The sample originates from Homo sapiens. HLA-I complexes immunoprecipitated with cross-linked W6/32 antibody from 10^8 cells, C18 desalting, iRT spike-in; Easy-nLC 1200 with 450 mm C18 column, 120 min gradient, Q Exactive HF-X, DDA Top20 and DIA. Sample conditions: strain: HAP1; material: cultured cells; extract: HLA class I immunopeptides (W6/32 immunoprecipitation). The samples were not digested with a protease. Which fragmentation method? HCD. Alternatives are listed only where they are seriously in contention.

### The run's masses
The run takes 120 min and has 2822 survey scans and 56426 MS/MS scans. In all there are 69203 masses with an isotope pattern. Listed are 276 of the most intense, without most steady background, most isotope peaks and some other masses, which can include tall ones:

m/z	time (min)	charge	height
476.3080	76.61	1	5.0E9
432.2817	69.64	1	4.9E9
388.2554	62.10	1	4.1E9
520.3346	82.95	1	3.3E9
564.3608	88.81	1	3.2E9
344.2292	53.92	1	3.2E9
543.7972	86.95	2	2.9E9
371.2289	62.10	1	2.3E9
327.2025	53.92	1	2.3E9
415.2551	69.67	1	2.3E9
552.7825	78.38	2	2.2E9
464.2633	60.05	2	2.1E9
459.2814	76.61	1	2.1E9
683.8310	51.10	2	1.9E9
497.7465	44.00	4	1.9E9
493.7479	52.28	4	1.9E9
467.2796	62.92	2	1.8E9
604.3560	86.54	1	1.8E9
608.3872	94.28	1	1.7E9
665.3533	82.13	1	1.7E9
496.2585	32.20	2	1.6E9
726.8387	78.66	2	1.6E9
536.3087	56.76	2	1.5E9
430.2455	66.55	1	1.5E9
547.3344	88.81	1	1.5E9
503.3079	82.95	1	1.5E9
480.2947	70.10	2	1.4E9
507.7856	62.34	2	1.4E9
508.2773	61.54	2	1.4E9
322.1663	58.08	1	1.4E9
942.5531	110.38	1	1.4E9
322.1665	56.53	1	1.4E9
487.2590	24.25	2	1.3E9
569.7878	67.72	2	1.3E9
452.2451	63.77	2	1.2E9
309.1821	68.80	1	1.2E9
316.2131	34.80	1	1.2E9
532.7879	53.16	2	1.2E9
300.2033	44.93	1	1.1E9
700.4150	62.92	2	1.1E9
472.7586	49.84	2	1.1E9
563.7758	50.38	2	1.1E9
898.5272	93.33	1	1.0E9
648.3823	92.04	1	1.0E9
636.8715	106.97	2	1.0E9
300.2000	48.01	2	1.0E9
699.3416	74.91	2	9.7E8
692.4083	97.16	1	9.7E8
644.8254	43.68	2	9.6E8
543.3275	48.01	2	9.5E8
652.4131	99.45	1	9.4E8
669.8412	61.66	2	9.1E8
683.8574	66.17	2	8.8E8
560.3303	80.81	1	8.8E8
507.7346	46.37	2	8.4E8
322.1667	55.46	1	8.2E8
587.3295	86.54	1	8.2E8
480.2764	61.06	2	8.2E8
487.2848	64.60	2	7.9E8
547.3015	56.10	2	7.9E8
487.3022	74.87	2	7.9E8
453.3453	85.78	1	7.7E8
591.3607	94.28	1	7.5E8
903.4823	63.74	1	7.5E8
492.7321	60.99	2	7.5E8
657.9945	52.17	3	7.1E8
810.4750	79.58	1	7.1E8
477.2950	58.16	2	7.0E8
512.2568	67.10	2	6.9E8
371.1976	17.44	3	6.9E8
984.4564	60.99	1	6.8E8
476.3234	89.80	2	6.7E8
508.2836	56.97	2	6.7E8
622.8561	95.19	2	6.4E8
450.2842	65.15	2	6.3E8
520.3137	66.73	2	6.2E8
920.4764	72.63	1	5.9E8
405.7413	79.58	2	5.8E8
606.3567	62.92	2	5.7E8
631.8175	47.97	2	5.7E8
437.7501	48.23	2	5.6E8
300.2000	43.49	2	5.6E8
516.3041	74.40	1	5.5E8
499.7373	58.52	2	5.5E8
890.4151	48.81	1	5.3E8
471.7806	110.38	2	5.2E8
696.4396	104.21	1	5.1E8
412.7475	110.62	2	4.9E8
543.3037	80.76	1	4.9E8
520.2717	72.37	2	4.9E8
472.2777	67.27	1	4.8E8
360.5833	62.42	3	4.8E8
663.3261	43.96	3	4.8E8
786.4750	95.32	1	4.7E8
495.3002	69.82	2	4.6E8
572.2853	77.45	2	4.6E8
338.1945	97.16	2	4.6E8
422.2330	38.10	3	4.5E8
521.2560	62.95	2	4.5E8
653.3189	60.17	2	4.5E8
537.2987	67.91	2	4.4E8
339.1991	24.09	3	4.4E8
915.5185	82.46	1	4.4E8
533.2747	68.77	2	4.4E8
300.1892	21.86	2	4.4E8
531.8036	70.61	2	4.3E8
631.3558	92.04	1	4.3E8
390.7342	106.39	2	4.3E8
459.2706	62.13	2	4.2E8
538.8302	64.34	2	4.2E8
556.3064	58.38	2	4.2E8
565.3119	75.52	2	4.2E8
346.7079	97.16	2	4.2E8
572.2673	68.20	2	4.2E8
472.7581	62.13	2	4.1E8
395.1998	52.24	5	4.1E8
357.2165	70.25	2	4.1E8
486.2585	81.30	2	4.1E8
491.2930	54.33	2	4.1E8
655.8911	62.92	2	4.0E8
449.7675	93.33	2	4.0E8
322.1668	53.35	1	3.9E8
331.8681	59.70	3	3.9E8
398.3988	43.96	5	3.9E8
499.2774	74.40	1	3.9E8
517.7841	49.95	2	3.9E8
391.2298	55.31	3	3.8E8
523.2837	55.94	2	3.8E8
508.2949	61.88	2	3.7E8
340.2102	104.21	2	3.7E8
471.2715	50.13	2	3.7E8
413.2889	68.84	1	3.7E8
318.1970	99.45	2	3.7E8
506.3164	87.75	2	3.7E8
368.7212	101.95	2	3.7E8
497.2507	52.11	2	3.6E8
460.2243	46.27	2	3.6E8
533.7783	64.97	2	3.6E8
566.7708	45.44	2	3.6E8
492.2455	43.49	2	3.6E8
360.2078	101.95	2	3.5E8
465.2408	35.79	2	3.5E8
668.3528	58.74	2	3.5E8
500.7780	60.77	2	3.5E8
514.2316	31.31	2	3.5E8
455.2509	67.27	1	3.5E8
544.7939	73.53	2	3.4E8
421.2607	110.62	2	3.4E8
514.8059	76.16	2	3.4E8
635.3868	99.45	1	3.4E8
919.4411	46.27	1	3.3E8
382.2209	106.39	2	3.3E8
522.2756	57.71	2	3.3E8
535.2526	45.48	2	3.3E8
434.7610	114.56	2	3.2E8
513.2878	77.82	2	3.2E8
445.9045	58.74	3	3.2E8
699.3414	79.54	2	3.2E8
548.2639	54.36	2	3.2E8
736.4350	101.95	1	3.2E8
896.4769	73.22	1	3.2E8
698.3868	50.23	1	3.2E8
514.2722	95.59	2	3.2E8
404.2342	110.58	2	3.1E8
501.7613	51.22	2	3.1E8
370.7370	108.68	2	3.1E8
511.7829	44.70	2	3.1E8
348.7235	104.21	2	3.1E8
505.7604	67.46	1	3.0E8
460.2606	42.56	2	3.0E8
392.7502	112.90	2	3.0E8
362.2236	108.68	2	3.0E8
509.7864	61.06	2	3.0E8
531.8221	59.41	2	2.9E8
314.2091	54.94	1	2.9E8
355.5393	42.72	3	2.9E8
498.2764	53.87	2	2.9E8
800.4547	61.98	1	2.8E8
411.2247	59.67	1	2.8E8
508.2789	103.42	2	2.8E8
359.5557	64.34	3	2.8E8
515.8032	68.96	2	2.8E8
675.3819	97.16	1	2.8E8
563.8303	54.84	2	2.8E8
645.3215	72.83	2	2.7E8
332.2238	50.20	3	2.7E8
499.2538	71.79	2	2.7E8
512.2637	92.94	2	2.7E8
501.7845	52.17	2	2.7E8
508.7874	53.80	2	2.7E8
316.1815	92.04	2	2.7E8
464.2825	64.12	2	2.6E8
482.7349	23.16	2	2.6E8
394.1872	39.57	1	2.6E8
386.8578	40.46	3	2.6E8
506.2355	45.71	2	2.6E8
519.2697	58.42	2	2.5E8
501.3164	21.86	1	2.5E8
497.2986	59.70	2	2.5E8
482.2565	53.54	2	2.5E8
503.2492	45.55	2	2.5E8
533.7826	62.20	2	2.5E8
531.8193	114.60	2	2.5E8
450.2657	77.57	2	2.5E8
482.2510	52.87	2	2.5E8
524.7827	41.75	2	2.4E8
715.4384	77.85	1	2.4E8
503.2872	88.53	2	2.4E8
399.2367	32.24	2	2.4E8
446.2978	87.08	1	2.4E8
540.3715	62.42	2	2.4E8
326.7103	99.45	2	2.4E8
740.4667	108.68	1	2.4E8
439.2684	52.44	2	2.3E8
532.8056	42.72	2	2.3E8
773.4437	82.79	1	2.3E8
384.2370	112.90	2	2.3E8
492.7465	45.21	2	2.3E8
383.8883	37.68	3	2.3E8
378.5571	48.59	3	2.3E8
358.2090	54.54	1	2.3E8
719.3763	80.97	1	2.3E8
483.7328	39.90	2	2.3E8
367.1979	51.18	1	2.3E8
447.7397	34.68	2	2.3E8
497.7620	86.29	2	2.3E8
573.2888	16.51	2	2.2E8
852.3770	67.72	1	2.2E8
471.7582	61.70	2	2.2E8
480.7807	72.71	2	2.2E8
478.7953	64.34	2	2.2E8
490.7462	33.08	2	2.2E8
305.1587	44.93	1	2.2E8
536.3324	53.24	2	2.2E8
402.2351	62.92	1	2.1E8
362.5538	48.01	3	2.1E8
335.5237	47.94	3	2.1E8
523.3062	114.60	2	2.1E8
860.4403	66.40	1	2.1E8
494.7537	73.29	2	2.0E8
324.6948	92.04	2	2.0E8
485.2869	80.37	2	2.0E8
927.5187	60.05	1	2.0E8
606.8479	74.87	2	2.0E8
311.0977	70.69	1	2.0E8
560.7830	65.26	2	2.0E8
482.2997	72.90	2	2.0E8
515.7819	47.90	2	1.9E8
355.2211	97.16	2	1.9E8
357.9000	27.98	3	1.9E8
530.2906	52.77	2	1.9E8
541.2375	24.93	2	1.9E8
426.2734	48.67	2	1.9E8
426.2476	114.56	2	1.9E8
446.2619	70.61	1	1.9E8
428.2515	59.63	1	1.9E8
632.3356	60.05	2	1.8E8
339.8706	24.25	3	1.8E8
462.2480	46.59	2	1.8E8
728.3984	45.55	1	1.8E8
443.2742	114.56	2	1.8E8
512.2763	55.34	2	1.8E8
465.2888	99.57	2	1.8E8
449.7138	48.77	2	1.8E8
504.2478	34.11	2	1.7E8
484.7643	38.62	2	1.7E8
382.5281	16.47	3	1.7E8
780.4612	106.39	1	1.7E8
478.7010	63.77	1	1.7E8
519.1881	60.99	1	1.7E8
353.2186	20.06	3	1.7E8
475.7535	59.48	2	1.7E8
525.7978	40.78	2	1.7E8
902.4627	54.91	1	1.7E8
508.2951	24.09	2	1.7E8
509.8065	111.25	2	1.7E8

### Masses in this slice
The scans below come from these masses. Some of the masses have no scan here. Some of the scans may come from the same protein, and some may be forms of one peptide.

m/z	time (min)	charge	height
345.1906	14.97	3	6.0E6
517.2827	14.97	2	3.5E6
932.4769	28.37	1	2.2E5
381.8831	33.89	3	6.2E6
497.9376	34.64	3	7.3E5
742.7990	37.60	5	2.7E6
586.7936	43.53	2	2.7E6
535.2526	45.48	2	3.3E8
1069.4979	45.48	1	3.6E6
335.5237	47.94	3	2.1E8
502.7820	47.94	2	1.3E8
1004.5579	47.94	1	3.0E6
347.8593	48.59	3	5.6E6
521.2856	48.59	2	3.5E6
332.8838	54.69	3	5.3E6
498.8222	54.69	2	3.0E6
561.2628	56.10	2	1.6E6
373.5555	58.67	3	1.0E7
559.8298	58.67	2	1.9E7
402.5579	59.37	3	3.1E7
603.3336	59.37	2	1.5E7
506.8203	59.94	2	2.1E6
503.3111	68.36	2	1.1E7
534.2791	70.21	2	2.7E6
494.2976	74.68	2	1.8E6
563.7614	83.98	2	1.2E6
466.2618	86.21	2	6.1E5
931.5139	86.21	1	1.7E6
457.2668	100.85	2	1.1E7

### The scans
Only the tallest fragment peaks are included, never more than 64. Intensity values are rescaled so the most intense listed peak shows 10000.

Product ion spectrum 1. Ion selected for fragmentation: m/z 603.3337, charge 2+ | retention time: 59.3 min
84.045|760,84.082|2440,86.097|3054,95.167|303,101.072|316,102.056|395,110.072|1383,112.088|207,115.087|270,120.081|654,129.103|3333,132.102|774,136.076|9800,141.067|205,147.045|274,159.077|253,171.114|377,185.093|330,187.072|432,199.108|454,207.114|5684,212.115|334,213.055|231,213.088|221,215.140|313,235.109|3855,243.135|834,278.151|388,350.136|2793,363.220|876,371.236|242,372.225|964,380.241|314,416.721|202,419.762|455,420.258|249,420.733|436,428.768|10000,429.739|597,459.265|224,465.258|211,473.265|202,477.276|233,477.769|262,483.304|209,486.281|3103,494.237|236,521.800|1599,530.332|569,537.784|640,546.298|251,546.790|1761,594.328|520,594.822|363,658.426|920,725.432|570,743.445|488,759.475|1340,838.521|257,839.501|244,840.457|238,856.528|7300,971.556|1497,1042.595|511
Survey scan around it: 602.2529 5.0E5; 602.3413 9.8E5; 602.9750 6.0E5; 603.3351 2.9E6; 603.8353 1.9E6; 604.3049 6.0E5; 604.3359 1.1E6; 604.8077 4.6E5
Matched peaks: 84.05: Imm-E-H2O, 84.08: Imm-K-NH3, 86.10: Imm-L/I, 102.06: Imm-E, 112.09: Imm-R-NH3, 132.10: y1, 136.08: Imm-Y, 159.08: internal-AD-CO, 171.11: internal-PT-CO, 185.09: internal-DP-CO, 187.07: internal-AD, 199.11: internal-PT, 207.11: a2, 213.09: internal-DP, 235.11: b2, 243.14: y2-H2O, 350.14: b3, 371.24: y6-H2O^2+, 380.24: y6^2+, 416.72: b7^2+, 419.76: y7-H2O^2+, 420.26: y7-NH3^2+, 428.77: y7^2+, 473.27: b8^2+, 477.28: y8-H2O^2+, 477.77: y8-NH3^2+, 483.30: internal-PTKR, 486.28: y8^2+, 521.80: y9^2+, 530.33: y4, 537.78: b9^2+, 594.33: parent-H2O^2+, 594.82: parent-NH3^2+, 658.43: y5, 725.43: internal-PTKRLE, 759.48: y6, 838.52: y7-H2O, 839.50: y7-NH3, 856.53: y7, 971.56: y8, 1042.60: y9
Peptide: YADPTKRLEL [99%]
Protein: General transcription factor 3C polypeptide 5 (GTF3C5, Q9Y5Q8)

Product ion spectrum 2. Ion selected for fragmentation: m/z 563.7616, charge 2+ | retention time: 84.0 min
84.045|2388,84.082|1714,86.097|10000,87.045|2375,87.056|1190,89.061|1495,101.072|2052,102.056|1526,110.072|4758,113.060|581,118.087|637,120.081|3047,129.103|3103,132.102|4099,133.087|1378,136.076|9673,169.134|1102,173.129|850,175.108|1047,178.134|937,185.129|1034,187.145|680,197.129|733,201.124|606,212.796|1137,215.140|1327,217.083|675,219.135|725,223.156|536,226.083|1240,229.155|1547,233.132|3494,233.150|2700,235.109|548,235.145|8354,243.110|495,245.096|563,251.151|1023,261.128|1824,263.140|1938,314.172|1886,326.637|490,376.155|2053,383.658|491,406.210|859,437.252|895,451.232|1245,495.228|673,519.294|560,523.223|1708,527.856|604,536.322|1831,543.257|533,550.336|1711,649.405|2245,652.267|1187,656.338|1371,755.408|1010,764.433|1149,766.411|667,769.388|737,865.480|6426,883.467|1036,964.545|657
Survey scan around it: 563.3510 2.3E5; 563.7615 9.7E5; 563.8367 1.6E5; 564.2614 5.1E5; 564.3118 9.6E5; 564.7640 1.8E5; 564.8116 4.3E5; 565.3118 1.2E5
Matched peaks: 84.05: Imm-E-H2O, 86.10: Imm-L/I, 87.06: Imm-N, 101.07: Imm-Q, 102.06: Imm-E, 120.08: Imm-F, 132.10: y1, 197.13: b2-CH4SO, 215.14: y2-H2O, 233.13: a2, 233.15: y2, 261.13: b2, 376.16: b3, 495.23: a4, 523.22: b4, 652.27: b5
Peptide: M[Oxidation]LDFENQTL [99%]
Protein: Caprin-1 (CAPRIN1, Q14444)
Likely interfering peptide: YVTDVLYRV, 2+, precursor 564.31. Ions: 118.09: y1, 263.14: b2, 437.25: y3, 550.34: y4, 649.41: y5, 764.43: y6, 865.48: y7, 964.55: y8

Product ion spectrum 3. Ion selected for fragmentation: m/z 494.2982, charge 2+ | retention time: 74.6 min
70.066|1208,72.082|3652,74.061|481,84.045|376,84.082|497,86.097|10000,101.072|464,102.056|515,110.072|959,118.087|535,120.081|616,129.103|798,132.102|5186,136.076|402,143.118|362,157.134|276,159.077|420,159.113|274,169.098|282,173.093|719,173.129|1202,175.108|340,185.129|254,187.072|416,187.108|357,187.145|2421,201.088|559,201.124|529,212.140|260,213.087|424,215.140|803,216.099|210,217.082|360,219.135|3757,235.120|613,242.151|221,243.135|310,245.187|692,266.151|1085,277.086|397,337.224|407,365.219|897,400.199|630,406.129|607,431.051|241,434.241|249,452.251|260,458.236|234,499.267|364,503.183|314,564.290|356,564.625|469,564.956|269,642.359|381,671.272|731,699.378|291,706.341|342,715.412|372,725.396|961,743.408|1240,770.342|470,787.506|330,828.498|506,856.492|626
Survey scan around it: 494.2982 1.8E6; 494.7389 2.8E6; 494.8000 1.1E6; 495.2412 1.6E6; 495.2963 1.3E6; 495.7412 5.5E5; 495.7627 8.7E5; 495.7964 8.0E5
Matched peaks: 74.06: Imm-T, 84.05: Imm-E-H2O, 86.10: Imm-L/I, 102.06: Imm-E, 132.10: y1, 173.09: a2, 201.09: b2, 245.19: y2, 458.24: b4, 642.36: b6, 715.41: a7, 725.40: b7-H2O, 743.41: b7, 787.51: y7, 828.50: a8, 856.49: b8
Peptide: AETRIATLL [98%]
Protein: tRNA wybutosine-synthesizing protein 2 homolog (TRMT12, Q53H54)
Likely interfering peptide: M[Oxidation]EEPPAVSL, 2+, precursor 494.74. Ions: 219.14: y2, 277.09: b2, 406.13: b3, 503.18: b4, 671.27: b6, 770.34: b7

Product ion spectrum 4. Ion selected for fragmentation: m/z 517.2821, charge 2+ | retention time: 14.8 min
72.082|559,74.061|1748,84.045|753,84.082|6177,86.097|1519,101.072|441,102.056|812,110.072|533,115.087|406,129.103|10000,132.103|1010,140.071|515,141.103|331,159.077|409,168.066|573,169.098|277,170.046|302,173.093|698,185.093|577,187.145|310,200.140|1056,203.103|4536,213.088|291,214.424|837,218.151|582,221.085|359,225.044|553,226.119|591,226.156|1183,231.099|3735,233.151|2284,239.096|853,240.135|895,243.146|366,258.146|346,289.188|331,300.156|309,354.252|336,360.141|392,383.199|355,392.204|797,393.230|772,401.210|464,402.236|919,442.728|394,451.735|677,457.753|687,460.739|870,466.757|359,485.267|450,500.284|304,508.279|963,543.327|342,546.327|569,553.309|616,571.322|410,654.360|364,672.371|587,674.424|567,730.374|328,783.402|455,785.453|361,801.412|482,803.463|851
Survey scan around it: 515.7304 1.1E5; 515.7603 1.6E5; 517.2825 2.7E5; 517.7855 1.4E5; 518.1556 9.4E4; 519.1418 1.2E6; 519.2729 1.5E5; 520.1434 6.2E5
Matched peaks: 74.06: a1, 84.05: Imm-E-H2O, 84.08: Imm-K-NH3, 86.10: Imm-L/I, 102.06: Imm-E, 132.10: y1, 173.09: internal-AT, 200.14: internal-KA, 203.10: a2, 213.09: b2-H2O, 231.10: b2, 233.15: y2, 240.14: internal-EK-H2O, 243.15: internal-KN, 258.15: internal-EK, 360.14: b3, 392.20: b7-H2O^2+, 393.23: y7-H2O^2+, 401.21: b7^2+, 402.24: y7^2+, 442.73: b8-H2O^2+, 451.74: b8^2+, 457.75: y8-H2O^2+, 466.76: y8^2+, 500.28: internal-EKNK, 508.28: parent-H2O^2+, 546.33: y5, 674.42: y6, 730.37: b6, 783.40: b7-H2O, 785.45: y7-H2O, 801.41: b7, 803.46: y7
Peptide: TEEKNKATL [99%]
Protein: Rho GTPase-activating protein 11A (ARHGAP11A, Q6P4F7)

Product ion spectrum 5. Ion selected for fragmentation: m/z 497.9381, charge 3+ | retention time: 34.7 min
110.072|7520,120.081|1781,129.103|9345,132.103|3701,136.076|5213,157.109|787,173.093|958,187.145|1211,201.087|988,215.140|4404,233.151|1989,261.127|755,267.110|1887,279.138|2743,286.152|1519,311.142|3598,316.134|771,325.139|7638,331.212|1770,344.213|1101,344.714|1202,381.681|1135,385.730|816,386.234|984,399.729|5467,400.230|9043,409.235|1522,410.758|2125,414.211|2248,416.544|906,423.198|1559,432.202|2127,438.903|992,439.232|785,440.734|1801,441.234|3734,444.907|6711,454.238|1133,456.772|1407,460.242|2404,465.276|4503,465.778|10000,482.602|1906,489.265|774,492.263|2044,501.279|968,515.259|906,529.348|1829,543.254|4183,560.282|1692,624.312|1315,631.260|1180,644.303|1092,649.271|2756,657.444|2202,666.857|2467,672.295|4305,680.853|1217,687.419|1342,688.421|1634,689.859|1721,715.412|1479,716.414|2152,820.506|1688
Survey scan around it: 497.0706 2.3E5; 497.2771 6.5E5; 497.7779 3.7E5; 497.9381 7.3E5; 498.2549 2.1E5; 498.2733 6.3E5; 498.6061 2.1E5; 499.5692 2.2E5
Matched peaks: 132.10: y1, 136.08: Imm-Y, 286.15: b2, 410.76: y6^2+, 414.21: b3, 492.26: parent-NH3^3+, 515.26: a4, 529.35: y4, 543.25: b4, 560.28: b8^2+, 624.31: b9^2+, 644.30: a5, 657.44: y5, 672.30: b5, 680.85: b10^2+, 820.51: y6
Peptide: REQEEYKRQLL [99%]
Protein: Mitogen-activated protein kinase kinase kinase kinase 4 (MAP4K4, O95819)

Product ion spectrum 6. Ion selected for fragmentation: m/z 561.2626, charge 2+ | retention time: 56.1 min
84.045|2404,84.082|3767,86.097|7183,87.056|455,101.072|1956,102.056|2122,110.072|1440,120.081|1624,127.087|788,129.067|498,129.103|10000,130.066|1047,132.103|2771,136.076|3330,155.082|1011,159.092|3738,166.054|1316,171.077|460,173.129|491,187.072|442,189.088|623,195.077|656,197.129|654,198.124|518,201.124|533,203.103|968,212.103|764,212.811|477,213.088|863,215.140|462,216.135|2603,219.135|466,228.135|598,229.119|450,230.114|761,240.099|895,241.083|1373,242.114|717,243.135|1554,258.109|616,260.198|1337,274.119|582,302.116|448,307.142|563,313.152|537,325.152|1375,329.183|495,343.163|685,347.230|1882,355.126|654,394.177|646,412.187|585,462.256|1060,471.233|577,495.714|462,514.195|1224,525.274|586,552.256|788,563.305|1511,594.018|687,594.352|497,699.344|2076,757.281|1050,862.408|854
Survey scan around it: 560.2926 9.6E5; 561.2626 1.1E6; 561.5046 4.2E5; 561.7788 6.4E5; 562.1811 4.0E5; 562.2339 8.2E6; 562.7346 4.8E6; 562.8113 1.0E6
Matched peaks: 84.05: Imm-E-H2O, 84.08: Imm-K-NH3, 86.10: Imm-L/I, 101.07: a1, 102.06: Imm-E, 132.10: y1, 159.09: Imm-W, 230.11: a2, 240.10: b2-H2O, 241.08: b2-NH3, 258.11: b2, 260.20: y2, 347.23: y3, 355.13: b3-H2O, 462.26: y4, 495.71: b8^2+, 552.26: parent-H2O^2+, 563.31: y5, 757.28: b6-H2O
Peptide: QEDWTDSKL [99%]
Protein: Intermembrane lipid transfer protein VPS13C (VPS13C, Q709C8)

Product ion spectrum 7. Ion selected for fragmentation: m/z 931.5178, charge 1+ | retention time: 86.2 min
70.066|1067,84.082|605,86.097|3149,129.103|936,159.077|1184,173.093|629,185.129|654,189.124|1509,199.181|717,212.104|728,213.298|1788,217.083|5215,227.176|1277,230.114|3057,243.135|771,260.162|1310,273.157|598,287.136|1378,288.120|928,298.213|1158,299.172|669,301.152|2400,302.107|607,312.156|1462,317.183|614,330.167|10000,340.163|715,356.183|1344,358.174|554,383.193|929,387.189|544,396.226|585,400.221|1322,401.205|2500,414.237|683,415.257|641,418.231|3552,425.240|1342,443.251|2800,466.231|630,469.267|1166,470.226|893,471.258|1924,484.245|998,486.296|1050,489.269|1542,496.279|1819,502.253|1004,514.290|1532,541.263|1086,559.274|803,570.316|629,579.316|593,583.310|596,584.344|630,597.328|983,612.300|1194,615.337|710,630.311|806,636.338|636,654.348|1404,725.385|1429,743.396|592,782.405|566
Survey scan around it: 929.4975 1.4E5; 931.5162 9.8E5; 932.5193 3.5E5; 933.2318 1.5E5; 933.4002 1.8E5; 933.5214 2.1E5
Matched peaks: 86.10: Imm-L/I, 159.08: internal-TG, 173.09: internal-AT, 185.13: internal-LA, 189.12: y2, 199.18: internal-LL-CO, 212.10: internal-ATG-H2O, 217.08: b2, 227.18: internal-LL, 230.11: internal-ATG, 243.14: internal-EL, 260.16: y3, 287.14: internal-TGAG, 298.21: internal-LLA, 299.17: y4-H2O, 301.15: internal-ATGA, 317.18: y4, 330.17: b3, 400.22: y5-H2O, 415.26: a4, 418.23: y5, 443.25: b4, 471.26: y6-H2O, 486.30: a5, 489.27: y6, 496.28: b5-H2O, 514.29: b5, 584.34: y7-H2O, 597.33: b6-H2O, 615.34: b6, 654.35: b7-H2O, 725.39: b8-H2O, 743.40: b8, 782.41: b9-H2O
Peptide: SELLATGAGL [99%]
Protein: Suppressor of SWI4 1 homolog (PPAN, Q9NQ55)

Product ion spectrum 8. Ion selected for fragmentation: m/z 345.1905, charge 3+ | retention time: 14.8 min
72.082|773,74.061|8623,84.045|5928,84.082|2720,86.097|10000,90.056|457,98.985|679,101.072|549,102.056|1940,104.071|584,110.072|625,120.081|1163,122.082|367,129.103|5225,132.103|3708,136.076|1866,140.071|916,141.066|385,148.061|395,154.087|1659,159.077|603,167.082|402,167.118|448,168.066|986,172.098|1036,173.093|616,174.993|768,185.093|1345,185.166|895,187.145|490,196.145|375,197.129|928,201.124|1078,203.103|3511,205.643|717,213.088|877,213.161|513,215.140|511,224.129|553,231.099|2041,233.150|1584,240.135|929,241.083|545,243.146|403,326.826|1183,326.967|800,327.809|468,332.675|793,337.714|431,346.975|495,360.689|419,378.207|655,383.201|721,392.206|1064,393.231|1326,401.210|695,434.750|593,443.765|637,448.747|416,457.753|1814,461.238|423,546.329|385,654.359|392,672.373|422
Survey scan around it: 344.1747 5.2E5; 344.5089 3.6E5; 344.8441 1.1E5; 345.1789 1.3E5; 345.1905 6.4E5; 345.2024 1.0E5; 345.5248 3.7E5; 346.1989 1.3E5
The same neutral mass as scan 4, in a different charge state and at about the same time. Recurring here: scan 4's b2, b7^2+, y1, y2 and y5.
Matched peaks: 74.06: a1, 84.05: Imm-E-H2O, 84.08: Imm-K-NH3, 86.10: Imm-L/I, 102.06: Imm-E, 132.10: y1, 173.09: internal-AT, 203.10: a2, 213.09: b2-H2O, 215.14: y2-H2O, 231.10: b2, 233.15: y2, 243.15: internal-KN, 337.71: y6^2+, 392.21: b7-H2O^2+, 393.23: y7-H2O^2+, 401.21: b7^2+, 457.75: y8-H2O^2+, 546.33: y5
Peptide: TEEKNKATL [99%]
Protein: Rho GTPase-activating protein 11A (ARHGAP11A, Q6P4F7)

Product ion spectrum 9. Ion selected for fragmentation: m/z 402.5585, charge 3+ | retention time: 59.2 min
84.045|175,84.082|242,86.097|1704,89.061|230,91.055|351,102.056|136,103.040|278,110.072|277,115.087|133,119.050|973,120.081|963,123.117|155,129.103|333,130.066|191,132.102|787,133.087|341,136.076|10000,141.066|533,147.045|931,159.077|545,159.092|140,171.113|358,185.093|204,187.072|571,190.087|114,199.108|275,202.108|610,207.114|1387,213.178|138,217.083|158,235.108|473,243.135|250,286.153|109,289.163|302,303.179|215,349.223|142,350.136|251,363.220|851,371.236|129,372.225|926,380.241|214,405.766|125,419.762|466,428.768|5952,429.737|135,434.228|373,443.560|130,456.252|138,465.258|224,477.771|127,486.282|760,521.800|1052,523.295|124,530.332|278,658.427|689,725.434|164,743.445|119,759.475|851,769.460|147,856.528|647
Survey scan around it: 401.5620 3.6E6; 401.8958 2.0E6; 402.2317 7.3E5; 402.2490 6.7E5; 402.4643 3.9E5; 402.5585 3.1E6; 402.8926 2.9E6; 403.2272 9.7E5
Same neutral mass as scan 1, in a different charge state and at about the same time. Recurring here: scan 1's y4, y5, y6, y6^2+, y7, y7^2+, y8^2+ and y9^2+.
Matched peaks: 84.05: Imm-E-H2O, 84.08: Imm-K-NH3, 86.10: Imm-L/I, 102.06: Imm-E, 132.10: y1, 136.08: Imm-Y, 159.08: internal-AD-CO, 171.11: internal-PT-CO, 187.07: internal-AD, 199.11: internal-PT, 207.11: a2, 235.11: b2, 243.14: y2-H2O, 350.14: b3, 371.24: y6-H2O^2+, 380.24: y6^2+, 419.76: y7-H2O^2+, 428.77: y7^2+, 477.77: y8-NH3^2+, 486.28: y8^2+, 521.80: y9^2+, 530.33: y4, 658.43: y5, 725.43: internal-PTKRLE, 759.48: y6, 856.53: y7
Peptide: YADPTKRLEL [99%]
Protein: General transcription factor 3C polypeptide 5 (GTF3C5, Q9Y5Q8)

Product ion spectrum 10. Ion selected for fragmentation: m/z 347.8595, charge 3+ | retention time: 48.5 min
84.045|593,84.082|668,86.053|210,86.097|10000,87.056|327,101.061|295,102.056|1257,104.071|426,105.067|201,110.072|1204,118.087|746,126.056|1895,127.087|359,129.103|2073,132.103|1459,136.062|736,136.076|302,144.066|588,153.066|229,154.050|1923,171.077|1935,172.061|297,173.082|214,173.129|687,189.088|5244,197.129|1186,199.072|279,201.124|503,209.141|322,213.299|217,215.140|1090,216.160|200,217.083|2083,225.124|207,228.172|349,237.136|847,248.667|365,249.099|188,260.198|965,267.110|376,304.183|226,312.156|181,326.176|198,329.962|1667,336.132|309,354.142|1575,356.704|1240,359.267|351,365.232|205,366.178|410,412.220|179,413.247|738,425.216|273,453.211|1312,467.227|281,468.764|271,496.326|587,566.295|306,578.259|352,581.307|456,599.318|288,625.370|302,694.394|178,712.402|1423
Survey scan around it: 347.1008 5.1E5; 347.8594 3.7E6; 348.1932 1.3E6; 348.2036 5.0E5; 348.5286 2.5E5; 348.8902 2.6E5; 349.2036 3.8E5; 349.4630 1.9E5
Matched peaks: 84.05: Imm-E-H2O, 84.08: Imm-K-NH3, 86.10: Imm-L/I, 102.06: Imm-E, 110.07: Imm-H, 132.10: y1, 173.13: internal-LS-CO, 189.09: a2, 199.07: b2-H2O, 201.12: internal-LS, 209.14: internal-HV-CO, 217.08: b2, 228.17: internal-VK, 237.14: internal-HV, 248.67: y4^2+, 249.10: internal-EH-H2O, 260.20: y2, 267.11: internal-EH, 304.18: y5-H2O^2+, 312.16: b3-H2O, 336.13: internal-SEH-H2O, 354.14: internal-SEH, 356.70: y6^2+, 359.27: y3, 365.23: internal-HVK, 366.18: internal-EHV, 413.25: y7^2+, 453.21: internal-SEHV, 467.23: internal-LSEH, 468.76: y8-H2O^2+, 496.33: y4, 625.37: y5, 694.39: y6-H2O, 712.40: y6
Peptide: SELSEHVKL [99%]
Protein: Rho GTPase-activating protein 1 (ARHGAP1, Q07960)

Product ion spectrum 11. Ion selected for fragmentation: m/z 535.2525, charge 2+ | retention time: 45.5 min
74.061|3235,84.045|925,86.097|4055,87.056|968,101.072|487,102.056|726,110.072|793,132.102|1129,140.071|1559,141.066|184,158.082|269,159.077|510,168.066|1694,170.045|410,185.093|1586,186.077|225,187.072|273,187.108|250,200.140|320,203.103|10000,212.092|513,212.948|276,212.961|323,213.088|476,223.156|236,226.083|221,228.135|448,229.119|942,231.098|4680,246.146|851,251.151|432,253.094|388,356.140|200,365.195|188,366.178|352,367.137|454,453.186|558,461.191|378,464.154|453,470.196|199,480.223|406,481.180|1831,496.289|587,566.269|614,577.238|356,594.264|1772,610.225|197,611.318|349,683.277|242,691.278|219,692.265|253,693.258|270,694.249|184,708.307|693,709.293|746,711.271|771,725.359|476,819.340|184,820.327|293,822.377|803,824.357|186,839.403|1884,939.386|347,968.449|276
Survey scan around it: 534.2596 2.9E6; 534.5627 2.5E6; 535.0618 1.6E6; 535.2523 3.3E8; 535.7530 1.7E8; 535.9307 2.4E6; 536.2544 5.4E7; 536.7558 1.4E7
Matched peaks: 74.06: a1, 84.05: Imm-E-H2O, 86.10: Imm-L/I, 87.06: Imm-N, 102.06: Imm-E, 110.07: Imm-H, 132.10: y1, 203.10: a2, 213.09: b2-H2O, 223.16: internal-HI-CO, 228.14: y2-H2O, 229.12: y2-NH3, 231.10: b2, 246.15: y2, 251.15: internal-HI, 253.09: internal-DH, 356.14: b6^2+, 365.20: internal-HIN, 366.18: internal-DHI, 367.14: internal-NDH, 461.19: b8-NH3^2+, 480.22: internal-NDHI, 481.18: internal-NNDH, 496.29: y4, 611.32: y5, 683.28: a6, 693.26: b6-H2O, 694.25: b6-NH3, 711.27: b6, 725.36: y6, 822.38: y7-NH3, 824.36: b7, 839.40: y7, 968.45: y8
Peptide: TENNDHINL [99%]
Protein: Small ubiquitin-related modifier 2 (SUMO2, P61956)

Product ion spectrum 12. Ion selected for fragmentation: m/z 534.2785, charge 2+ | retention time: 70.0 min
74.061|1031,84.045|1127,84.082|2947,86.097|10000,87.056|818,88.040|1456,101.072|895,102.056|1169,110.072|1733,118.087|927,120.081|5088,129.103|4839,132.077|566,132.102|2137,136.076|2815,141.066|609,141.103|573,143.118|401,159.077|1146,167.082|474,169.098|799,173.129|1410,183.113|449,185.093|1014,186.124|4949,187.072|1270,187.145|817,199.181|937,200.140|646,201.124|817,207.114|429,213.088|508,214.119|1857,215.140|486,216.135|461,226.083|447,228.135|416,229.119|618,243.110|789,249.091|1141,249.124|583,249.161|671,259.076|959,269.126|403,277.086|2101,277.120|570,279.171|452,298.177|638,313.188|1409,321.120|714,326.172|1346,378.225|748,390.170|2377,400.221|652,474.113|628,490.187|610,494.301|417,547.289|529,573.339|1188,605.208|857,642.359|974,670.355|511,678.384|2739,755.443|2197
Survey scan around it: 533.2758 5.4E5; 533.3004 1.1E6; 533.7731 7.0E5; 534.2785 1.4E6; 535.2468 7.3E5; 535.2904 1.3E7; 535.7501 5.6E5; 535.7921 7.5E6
Matched peaks: 84.05: Imm-E-H2O, 84.08: Imm-K-NH3, 86.10: Imm-L/I, 102.06: Imm-E, 120.08: Imm-F, 132.10: y1, 213.09: b2-CH4SO, 249.09: a2, 259.08: b2-H2O, 277.09: b2, 279.17: y2, 298.18: internal-LPS, 313.19: internal-PSK, 326.17: b3-CH4SO, 390.17: b3, 400.22: internal-PSKS, 494.30: y4, 547.29: internal-PSKSF, 678.38: y6
Peptide: M[Oxidation]ELPSKSFL [99%]
Protein: Rho GTPase-activating protein 11A (ARHGAP11A, Q6P4F7)

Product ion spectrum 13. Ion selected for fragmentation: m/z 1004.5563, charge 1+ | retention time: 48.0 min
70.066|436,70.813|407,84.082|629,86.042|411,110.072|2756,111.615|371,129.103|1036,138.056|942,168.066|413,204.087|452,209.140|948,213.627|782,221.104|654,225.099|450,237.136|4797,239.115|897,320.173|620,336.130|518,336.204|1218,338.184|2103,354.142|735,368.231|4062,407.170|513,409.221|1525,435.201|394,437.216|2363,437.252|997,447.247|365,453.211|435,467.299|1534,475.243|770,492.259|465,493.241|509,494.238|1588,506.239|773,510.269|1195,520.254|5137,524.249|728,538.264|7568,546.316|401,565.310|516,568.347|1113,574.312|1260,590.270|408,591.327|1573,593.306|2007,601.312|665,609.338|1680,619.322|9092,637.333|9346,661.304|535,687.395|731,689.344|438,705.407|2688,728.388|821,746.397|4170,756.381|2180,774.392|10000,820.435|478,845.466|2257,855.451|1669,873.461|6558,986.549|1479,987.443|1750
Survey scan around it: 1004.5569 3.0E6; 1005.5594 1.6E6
Matched peaks: 110.07: Imm-H, 209.14: internal-VH-CO, 221.10: internal-HT-H2O, 237.14: internal-VH, 239.12: internal-HT, 320.17: internal-HTV-H2O, 336.13: internal-DHT-H2O, 336.20: internal-VHV, 338.18: internal-HTV, 354.14: internal-DHT, 368.23: y3, 409.22: a4, 437.22: b4, 437.25: internal-TVHV, 453.21: internal-DHTV, 467.30: y4, 475.24: internal-HTVH, 510.27: a5, 520.25: b5-H2O, 538.26: b5, 568.35: y5, 609.34: a6, 619.32: b6-H2O, 637.33: b6, 687.40: y6-H2O, 705.41: y6, 746.40: a7, 756.38: b7-H2O, 774.39: b7, 820.44: y7, 845.47: a8, 855.45: b8-H2O, 873.46: b8, 986.55: parent-H2O
Peptide: LADHTVHVL [99%]
Protein: Rho GTPase-activating protein 11A (ARHGAP11A, Q6P4F7) (or a close relative)

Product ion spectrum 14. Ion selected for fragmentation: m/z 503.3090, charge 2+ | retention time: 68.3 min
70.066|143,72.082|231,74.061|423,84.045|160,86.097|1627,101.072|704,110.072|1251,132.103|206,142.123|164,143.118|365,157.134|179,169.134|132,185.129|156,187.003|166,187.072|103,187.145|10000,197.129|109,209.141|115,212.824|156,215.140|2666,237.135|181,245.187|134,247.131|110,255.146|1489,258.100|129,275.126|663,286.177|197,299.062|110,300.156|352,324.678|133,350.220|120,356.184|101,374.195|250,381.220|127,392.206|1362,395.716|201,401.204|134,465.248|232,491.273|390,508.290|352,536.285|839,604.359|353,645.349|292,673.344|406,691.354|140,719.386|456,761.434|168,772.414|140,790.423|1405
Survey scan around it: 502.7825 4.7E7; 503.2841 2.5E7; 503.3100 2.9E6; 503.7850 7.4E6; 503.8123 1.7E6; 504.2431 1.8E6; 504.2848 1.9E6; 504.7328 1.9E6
Matched peaks: 70.07: Imm-P, 72.08: Imm-V, 84.05: Imm-E-H2O, 86.10: Imm-L/I, 110.07: Imm-H, 132.10: y1, 187.07: b2, 245.19: y2, 300.16: b3, 381.22: b7^2+, 508.29: a5, 536.29: b5, 761.43: b7
Peptide: GELVHKPLL [30%]; or ITPHSKPIL [20%]
Another sequence also explains some of the peaks.
Protein: Mitogen-activated protein kinase kinase kinase kinase 4 (MAP4K4, O95819), if the peptide is right
Likely interfering peptide: TLADLVHHV, 2+, precursor 502.78. Ions: 215.14: b2, 255.15: y2, 286.18: b3, 392.21: y3, 401.20: b4, 491.27: y4, 604.36: y5, 719.39: y6, 790.42: y7

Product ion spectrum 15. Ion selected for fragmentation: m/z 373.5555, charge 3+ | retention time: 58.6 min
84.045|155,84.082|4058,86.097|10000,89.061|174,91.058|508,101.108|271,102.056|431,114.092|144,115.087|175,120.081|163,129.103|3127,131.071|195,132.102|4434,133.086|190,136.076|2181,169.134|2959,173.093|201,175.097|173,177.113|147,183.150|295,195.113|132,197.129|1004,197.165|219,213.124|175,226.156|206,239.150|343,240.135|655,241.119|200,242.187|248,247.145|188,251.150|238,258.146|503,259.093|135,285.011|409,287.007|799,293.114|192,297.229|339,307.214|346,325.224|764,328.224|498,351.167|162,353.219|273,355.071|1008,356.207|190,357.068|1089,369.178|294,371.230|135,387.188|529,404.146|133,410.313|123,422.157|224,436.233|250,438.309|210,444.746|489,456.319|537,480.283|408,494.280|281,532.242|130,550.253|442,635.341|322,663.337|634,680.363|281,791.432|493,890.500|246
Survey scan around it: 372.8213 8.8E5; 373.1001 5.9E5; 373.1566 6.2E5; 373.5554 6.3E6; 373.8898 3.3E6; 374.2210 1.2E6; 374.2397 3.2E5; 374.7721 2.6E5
Matched peaks: 84.05: Imm-E-H2O, 84.08: Imm-K-NH3, 86.10: Imm-L/I, 101.11: a1, 102.06: Imm-E, 114.09: y1-H2O, 132.10: y1, 136.08: Imm-Y, 169.13: internal-PV-CO, 197.13: internal-PV, 226.16: internal-KP, 240.14: b2-H2O, 241.12: b2-NH3, 242.19: internal-LK, 258.15: b2, 259.09: internal-EE, 293.11: internal-EY, 325.22: internal-KPV, 328.22: y3, 369.18: b3-H2O, 387.19: b3, 404.15: internal-EEY-H2O, 422.16: internal-EEY, 436.23: b7-NH3^2+, 438.31: y4-H2O, 444.75: b7^2+, 456.32: y4, 494.28: b8^2+, 532.24: b4-H2O, 550.25: b4, 635.34: a5, 663.34: b5, 791.43: b6
Peptide: KEEYLKPVL [99%]
Protein: Protein arginine N-methyltransferase 3 (PRMT3, O60678)

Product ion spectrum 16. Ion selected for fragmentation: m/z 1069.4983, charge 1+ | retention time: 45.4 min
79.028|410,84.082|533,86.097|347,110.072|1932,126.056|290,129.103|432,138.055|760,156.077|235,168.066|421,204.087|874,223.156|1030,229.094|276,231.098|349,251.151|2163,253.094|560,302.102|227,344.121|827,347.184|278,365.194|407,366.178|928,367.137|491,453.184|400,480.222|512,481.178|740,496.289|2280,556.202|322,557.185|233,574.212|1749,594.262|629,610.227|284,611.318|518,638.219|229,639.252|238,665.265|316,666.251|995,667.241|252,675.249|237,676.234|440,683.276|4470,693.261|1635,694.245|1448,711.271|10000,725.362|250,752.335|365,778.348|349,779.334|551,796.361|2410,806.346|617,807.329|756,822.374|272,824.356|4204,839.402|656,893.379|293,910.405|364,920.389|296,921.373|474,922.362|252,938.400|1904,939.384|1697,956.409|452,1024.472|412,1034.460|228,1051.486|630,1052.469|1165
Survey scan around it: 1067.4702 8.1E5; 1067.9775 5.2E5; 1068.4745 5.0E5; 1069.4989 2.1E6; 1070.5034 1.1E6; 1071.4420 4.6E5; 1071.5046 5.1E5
Same neutral mass as scan 11, in a different charge state and at about the same time. Shared peaks include that scan's b2, b6, b7, y4, y5, y6 and y7.
Matched peaks: 86.10: Imm-L/I, 110.07: Imm-H, 223.16: internal-HI-CO, 229.09: internal-NN, 231.10: b2, 251.15: internal-HI, 253.09: internal-DH, 344.12: internal-NND, 365.19: internal-HIN, 366.18: internal-DHI, 367.14: internal-NDH, 480.22: internal-NDHI, 481.18: internal-NNDH, 496.29: y4, 556.20: b5-H2O, 557.19: b5-NH3, 574.21: b5, 611.32: y5, 683.28: a6, 693.26: b6-H2O, 694.25: b6-NH3, 711.27: b6, 725.36: y6, 796.36: a7, 806.35: b7-H2O, 807.33: b7-NH3, 822.37: y7-NH3, 824.36: b7, 839.40: y7, 910.41: a8, 920.39: b8-H2O, 921.37: b8-NH3, 938.40: b8, 1051.49: parent-H2O, 1052.47: parent-NH3
Peptide: TENNDHINL [99%]
Protein: Small ubiquitin-related modifier 2 (SUMO2, P61956)

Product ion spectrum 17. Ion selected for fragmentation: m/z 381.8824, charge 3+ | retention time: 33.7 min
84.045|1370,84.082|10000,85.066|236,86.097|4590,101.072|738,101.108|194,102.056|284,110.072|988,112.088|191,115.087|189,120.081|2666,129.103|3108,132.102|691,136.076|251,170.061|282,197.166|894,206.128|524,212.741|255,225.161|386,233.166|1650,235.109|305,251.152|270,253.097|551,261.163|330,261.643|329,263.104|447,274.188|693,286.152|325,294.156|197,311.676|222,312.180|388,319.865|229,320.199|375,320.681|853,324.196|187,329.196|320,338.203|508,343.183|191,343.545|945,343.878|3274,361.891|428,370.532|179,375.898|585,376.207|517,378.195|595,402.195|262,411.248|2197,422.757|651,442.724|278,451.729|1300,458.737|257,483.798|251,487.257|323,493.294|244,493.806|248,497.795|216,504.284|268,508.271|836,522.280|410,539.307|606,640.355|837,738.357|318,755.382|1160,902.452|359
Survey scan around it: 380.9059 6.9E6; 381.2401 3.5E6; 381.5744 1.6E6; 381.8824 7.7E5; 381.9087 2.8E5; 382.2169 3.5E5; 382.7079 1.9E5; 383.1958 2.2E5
Matched peaks: 84.05: Imm-Q-NH3, 84.08: Imm-K-NH3, 86.10: Imm-L/I, 101.07: Imm-Q, 101.11: a1, 110.07: Imm-H, 112.09: Imm-R-NH3, 120.08: Imm-F, 206.13: y3^2+, 225.16: b2-NH3, 261.64: y4-NH3^2+, 274.19: y2, 311.68: y5-H2O^2+, 320.68: y5^2+, 376.21: parent-NH3^3+, 378.20: y6^2+, 411.25: y3, 442.72: y7-H2O^2+, 451.73: y7^2+, 487.26: b4-NH3, 504.28: b4, 508.27: y8^2+, 522.28: y4-NH3, 539.31: y4, 640.36: y5, 738.36: y6-NH3, 755.38: y6, 902.45: y7
Peptide: KLFDTQHRV [99%]
Protein: tRNA wybutosine-synthesizing protein 2 homolog (TRMT12, Q53H54)

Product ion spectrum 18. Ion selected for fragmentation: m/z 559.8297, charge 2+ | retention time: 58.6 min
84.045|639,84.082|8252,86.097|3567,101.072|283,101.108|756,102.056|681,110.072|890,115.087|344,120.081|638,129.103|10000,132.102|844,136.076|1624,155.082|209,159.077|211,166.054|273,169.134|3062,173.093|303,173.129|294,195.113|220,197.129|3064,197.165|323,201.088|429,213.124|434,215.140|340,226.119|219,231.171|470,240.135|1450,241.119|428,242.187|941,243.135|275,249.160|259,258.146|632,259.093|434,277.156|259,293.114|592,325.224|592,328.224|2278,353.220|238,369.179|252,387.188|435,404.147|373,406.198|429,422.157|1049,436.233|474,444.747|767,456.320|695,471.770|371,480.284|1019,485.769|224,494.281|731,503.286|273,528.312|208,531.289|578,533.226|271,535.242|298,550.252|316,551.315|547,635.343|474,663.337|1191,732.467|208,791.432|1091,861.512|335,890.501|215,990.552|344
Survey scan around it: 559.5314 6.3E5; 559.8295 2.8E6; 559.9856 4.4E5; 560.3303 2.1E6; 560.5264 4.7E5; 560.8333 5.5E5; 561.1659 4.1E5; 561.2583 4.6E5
The same neutral mass as scan 15, in a different charge state and at about the same time. The peaks in common include scan 15's b4, b5, b6, b7^2+, b8^2+, y1, y3 and y4.
Matched peaks: 84.05: Imm-E-H2O, 84.08: Imm-K-NH3, 86.10: Imm-L/I, 101.11: a1, 102.06: Imm-E, 132.10: y1, 136.08: Imm-Y, 231.17: y2, 240.14: b2-H2O, 241.12: b2-NH3, 258.15: b2, 325.22: internal-KPV, 328.22: y3, 369.18: b3-H2O, 387.19: b3, 404.15: internal-EEY-H2O, 406.20: internal-EYL, 422.16: internal-EEY, 436.23: b7-NH3^2+, 444.75: b7^2+, 456.32: y4, 485.77: b8-NH3^2+, 494.28: b8^2+, 533.23: b4-NH3, 535.24: internal-EEYL, 550.25: b4, 551.32: parent-NH3^2+, 635.34: a5, 663.34: b5, 732.47: y6, 791.43: b6, 861.51: y7, 990.55: y8
Peptide: KEEYLKPVL [99%]
Protein: Protein arginine N-methyltransferase 3 (PRMT3, O60678)

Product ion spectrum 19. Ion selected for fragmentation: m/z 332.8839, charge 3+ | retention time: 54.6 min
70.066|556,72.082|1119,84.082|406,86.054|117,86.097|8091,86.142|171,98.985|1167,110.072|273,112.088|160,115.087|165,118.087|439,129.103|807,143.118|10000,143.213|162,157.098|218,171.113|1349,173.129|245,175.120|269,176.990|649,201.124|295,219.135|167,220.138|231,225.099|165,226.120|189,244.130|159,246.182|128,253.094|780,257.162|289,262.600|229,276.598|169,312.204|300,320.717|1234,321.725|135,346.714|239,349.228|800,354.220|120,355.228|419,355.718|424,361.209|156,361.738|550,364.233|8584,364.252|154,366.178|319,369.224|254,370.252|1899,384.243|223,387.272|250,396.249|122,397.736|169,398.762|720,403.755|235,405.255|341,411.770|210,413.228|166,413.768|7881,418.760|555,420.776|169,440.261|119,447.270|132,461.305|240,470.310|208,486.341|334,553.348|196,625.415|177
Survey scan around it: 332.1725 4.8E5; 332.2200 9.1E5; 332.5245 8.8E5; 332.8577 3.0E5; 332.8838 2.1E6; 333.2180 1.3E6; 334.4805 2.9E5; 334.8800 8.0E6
Matched peaks: 70.07: Imm-P, 72.08: Imm-V, 86.10: Imm-L/I, 112.09: Imm-R-NH3, 118.09: y1, 143.12: a2, 171.11: b2, 173.13: internal-LS-CO, 201.12: internal-LS, 257.16: y2-NH3, 321.73: y5^2+, 361.74: y6-NH3^2+, 370.25: y6^2+, 387.27: y3, 405.26: y7-NH3^2+, 413.77: y7^2+, 440.26: internal-SPRV, 461.31: y8-H2O^2+, 470.31: y8^2+, 486.34: y4, 625.42: y5-NH3
Peptide: GLSPRVIRV [99%]
Protein: Insulin gene enhancer protein ISL-1 (ISL1, P61371) (or a close relative)

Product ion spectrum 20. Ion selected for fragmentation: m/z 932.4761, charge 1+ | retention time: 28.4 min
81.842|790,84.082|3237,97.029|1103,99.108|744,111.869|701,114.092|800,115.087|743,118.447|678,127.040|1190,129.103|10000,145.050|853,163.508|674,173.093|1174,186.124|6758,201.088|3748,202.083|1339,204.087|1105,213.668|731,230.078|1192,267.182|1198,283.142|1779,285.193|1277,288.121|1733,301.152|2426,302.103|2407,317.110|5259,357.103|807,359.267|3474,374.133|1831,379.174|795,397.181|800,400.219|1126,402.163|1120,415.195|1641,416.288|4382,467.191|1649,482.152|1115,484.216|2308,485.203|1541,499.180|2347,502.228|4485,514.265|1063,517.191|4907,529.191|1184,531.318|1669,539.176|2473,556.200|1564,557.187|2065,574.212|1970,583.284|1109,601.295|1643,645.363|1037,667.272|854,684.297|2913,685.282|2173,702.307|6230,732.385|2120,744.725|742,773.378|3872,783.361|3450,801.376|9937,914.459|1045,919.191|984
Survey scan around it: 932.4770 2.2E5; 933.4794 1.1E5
Matched peaks: 84.08: Imm-K-NH3, 114.09: y1-H2O, 173.09: a2, 186.12: internal-GK, 201.09: b2, 202.08: internal-SN, 230.08: internal-ND, 285.19: internal-GKV, 288.12: b3, 301.15: internal-DGK, 317.11: internal-SND, 359.27: y3, 374.13: internal-SNDG, 400.22: internal-DGKV, 402.16: b4, 415.20: internal-NDGK, 416.29: y4, 499.18: b5-H2O, 517.19: b5, 531.32: y5, 556.20: b6-H2O, 557.19: b6-NH3, 574.21: b6, 645.36: y6, 684.30: b7-H2O, 685.28: b7-NH3, 702.31: b7, 732.39: y7, 773.38: a8, 783.36: b8-H2O, 801.38: b8, 914.46: parent-H2O
Peptide: AESNDGKVL [99%]
Protein: BCL-6 corepressor (BCOR, Q6W2J9)

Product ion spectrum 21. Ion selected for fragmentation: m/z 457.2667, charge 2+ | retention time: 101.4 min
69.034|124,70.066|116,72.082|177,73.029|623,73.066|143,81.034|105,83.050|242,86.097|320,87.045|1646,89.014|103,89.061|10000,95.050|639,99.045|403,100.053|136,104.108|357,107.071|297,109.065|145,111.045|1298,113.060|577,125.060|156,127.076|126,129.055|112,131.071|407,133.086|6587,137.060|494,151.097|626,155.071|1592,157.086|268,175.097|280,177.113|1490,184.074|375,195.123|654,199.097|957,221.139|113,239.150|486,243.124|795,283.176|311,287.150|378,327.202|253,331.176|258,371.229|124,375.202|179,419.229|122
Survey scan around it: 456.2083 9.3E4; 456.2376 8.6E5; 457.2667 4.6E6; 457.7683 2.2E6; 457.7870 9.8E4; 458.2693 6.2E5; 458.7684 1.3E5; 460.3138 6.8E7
Matched peaks: none made
Peptide: not identified

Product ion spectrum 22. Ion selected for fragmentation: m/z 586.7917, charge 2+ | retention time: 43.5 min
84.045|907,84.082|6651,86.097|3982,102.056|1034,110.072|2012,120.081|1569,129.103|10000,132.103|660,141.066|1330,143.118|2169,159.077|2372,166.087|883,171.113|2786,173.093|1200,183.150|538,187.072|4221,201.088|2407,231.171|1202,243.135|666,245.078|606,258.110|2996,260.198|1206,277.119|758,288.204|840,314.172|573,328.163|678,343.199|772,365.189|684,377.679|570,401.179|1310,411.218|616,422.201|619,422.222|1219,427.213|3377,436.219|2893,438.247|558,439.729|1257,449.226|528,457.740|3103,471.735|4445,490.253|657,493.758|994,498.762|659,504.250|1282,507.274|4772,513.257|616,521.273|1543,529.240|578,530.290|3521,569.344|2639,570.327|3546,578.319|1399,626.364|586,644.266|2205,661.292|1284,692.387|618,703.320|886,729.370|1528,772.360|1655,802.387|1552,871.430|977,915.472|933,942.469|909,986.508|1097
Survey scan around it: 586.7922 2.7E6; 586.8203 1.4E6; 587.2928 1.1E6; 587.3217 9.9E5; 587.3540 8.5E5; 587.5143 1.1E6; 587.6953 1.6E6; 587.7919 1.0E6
Matched peaks: 84.05: Imm-E-H2O, 86.10: Imm-L/I, 102.06: Imm-E, 110.07: Imm-H, 120.08: Imm-F, 159.08: a2, 166.09: y1, 187.07: b2, 258.11: b3, 277.12: y2-H2O, 314.17: internal-EAL, 439.73: b8^2+, 493.76: y8^2+, 504.25: b9^2+, 626.36: b6, 703.32: y5, 802.39: y6, 915.47: y7, 986.51: y8
Peptide: GEALVRHDEF [99%]
Protein: Calumenin (CALU, O43852)
Likely interfering peptide: REDQDKVAVL, 2+, precursor 586.82. Ions: 132.10: y1, 231.17: y2, 401.18: b3, 529.24: b4, 644.27: b5, 772.36: b6, 871.43: b7, 942.47: b8

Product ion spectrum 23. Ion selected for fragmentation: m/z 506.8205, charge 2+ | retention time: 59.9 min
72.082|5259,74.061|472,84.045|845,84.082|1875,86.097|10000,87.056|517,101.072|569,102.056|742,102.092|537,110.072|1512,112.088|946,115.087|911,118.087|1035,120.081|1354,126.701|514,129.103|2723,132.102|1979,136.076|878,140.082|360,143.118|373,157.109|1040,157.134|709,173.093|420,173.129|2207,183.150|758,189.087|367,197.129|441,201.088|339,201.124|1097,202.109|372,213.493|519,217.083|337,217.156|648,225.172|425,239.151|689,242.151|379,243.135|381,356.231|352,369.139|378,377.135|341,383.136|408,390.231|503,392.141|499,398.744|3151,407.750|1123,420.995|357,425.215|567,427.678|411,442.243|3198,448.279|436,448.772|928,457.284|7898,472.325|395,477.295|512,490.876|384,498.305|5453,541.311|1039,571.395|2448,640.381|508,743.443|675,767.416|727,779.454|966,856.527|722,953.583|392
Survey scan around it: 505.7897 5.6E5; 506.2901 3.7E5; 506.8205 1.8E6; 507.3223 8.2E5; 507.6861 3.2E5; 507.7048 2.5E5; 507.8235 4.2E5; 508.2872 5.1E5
Matched peaks: 72.08: Imm-V, 86.10: Imm-L/I, 112.09: Imm-R-NH3, 118.09: y1, 217.16: y2, 356.23: y3-NH3, 390.23: b7-NH3^2+, 398.74: b7^2+, 425.22: b4-NH3, 442.24: b4, 448.28: b8^2+, 472.33: y4, 498.31: parent-NH3^2+, 541.31: b5, 571.40: y5, 640.38: b6, 743.44: y7, 779.45: b7-NH3, 856.53: y8
Peptide: RLGDVVRVV [99%]
Protein: GH3 domain-containing protein (GHDC, Q8N2G8)

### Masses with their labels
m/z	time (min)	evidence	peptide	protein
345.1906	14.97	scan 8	TEEKNKATL	ARHGAP11A
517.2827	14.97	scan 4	TEEKNKATL	ARHGAP11A
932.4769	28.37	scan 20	AESNDGKVL	BCOR
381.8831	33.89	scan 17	KLFDTQHRV	TRMT12
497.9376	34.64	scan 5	REQEEYKRQLL	MAP4K4
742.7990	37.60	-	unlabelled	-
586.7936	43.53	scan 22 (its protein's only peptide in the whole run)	GEALVRHDEF	CALU (rests on one peptide)
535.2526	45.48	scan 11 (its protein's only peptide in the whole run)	TENNDHINL	SUMO2 (rests on one peptide)
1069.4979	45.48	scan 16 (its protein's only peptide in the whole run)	TENNDHINL	SUMO2 (rests on one peptide)
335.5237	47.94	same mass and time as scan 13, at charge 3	LADHTVHVL	ARHGAP11A (or a close relative)
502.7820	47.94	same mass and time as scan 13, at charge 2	LADHTVHVL	ARHGAP11A (or a close relative)
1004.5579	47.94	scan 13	LADHTVHVL	ARHGAP11A (or a close relative)
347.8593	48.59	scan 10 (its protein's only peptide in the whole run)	SELSEHVKL	ARHGAP1 (rests on one peptide)
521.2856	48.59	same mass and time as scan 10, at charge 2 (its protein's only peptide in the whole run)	SELSEHVKL	ARHGAP1 (rests on one peptide)
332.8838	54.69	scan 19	GLSPRVIRV	ISL1 (or a close relative)
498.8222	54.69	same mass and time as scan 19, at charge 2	GLSPRVIRV	ISL1 (or a close relative)
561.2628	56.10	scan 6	QEDWTDSKL	VPS13C
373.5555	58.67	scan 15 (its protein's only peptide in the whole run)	KEEYLKPVL	PRMT3 (rests on one peptide)
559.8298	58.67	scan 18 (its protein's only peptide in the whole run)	KEEYLKPVL	PRMT3 (rests on one peptide)
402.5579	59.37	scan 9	YADPTKRLEL	GTF3C5
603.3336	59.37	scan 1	YADPTKRLEL	GTF3C5
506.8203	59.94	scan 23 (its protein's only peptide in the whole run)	RLGDVVRVV	GHDC (rests on one peptide)
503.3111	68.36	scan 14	GELVHKPLL (only a guess)	MAP4K4, if the peptide is right
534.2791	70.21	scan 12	M[Oxidation]ELPSKSFL	ARHGAP11A
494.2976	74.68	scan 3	AETRIATLL	TRMT12
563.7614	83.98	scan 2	M[Oxidation]LDFENQTL	CAPRIN1
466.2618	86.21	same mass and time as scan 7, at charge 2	SELLATGAGL	PPAN
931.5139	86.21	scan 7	SELLATGAGL	PPAN
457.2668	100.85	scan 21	unlabelled	-

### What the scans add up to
- Scans 3 and 17: 2 peptides of tRNA wybutosine-synthesizing protein 2 homolog (TRMT12, Q53H54). These scans cover residues 41-49 and 399-407 of its 448 residues.
- Scans 4, 8, 12 and 13: 3 peptides of Rho GTPase-activating protein 11A (ARHGAP11A, Q6P4F7). These scans cover residues 149-157, 163-171 and 921-929 of its 1023 residues. 1 of the peptides could also come from a close relative.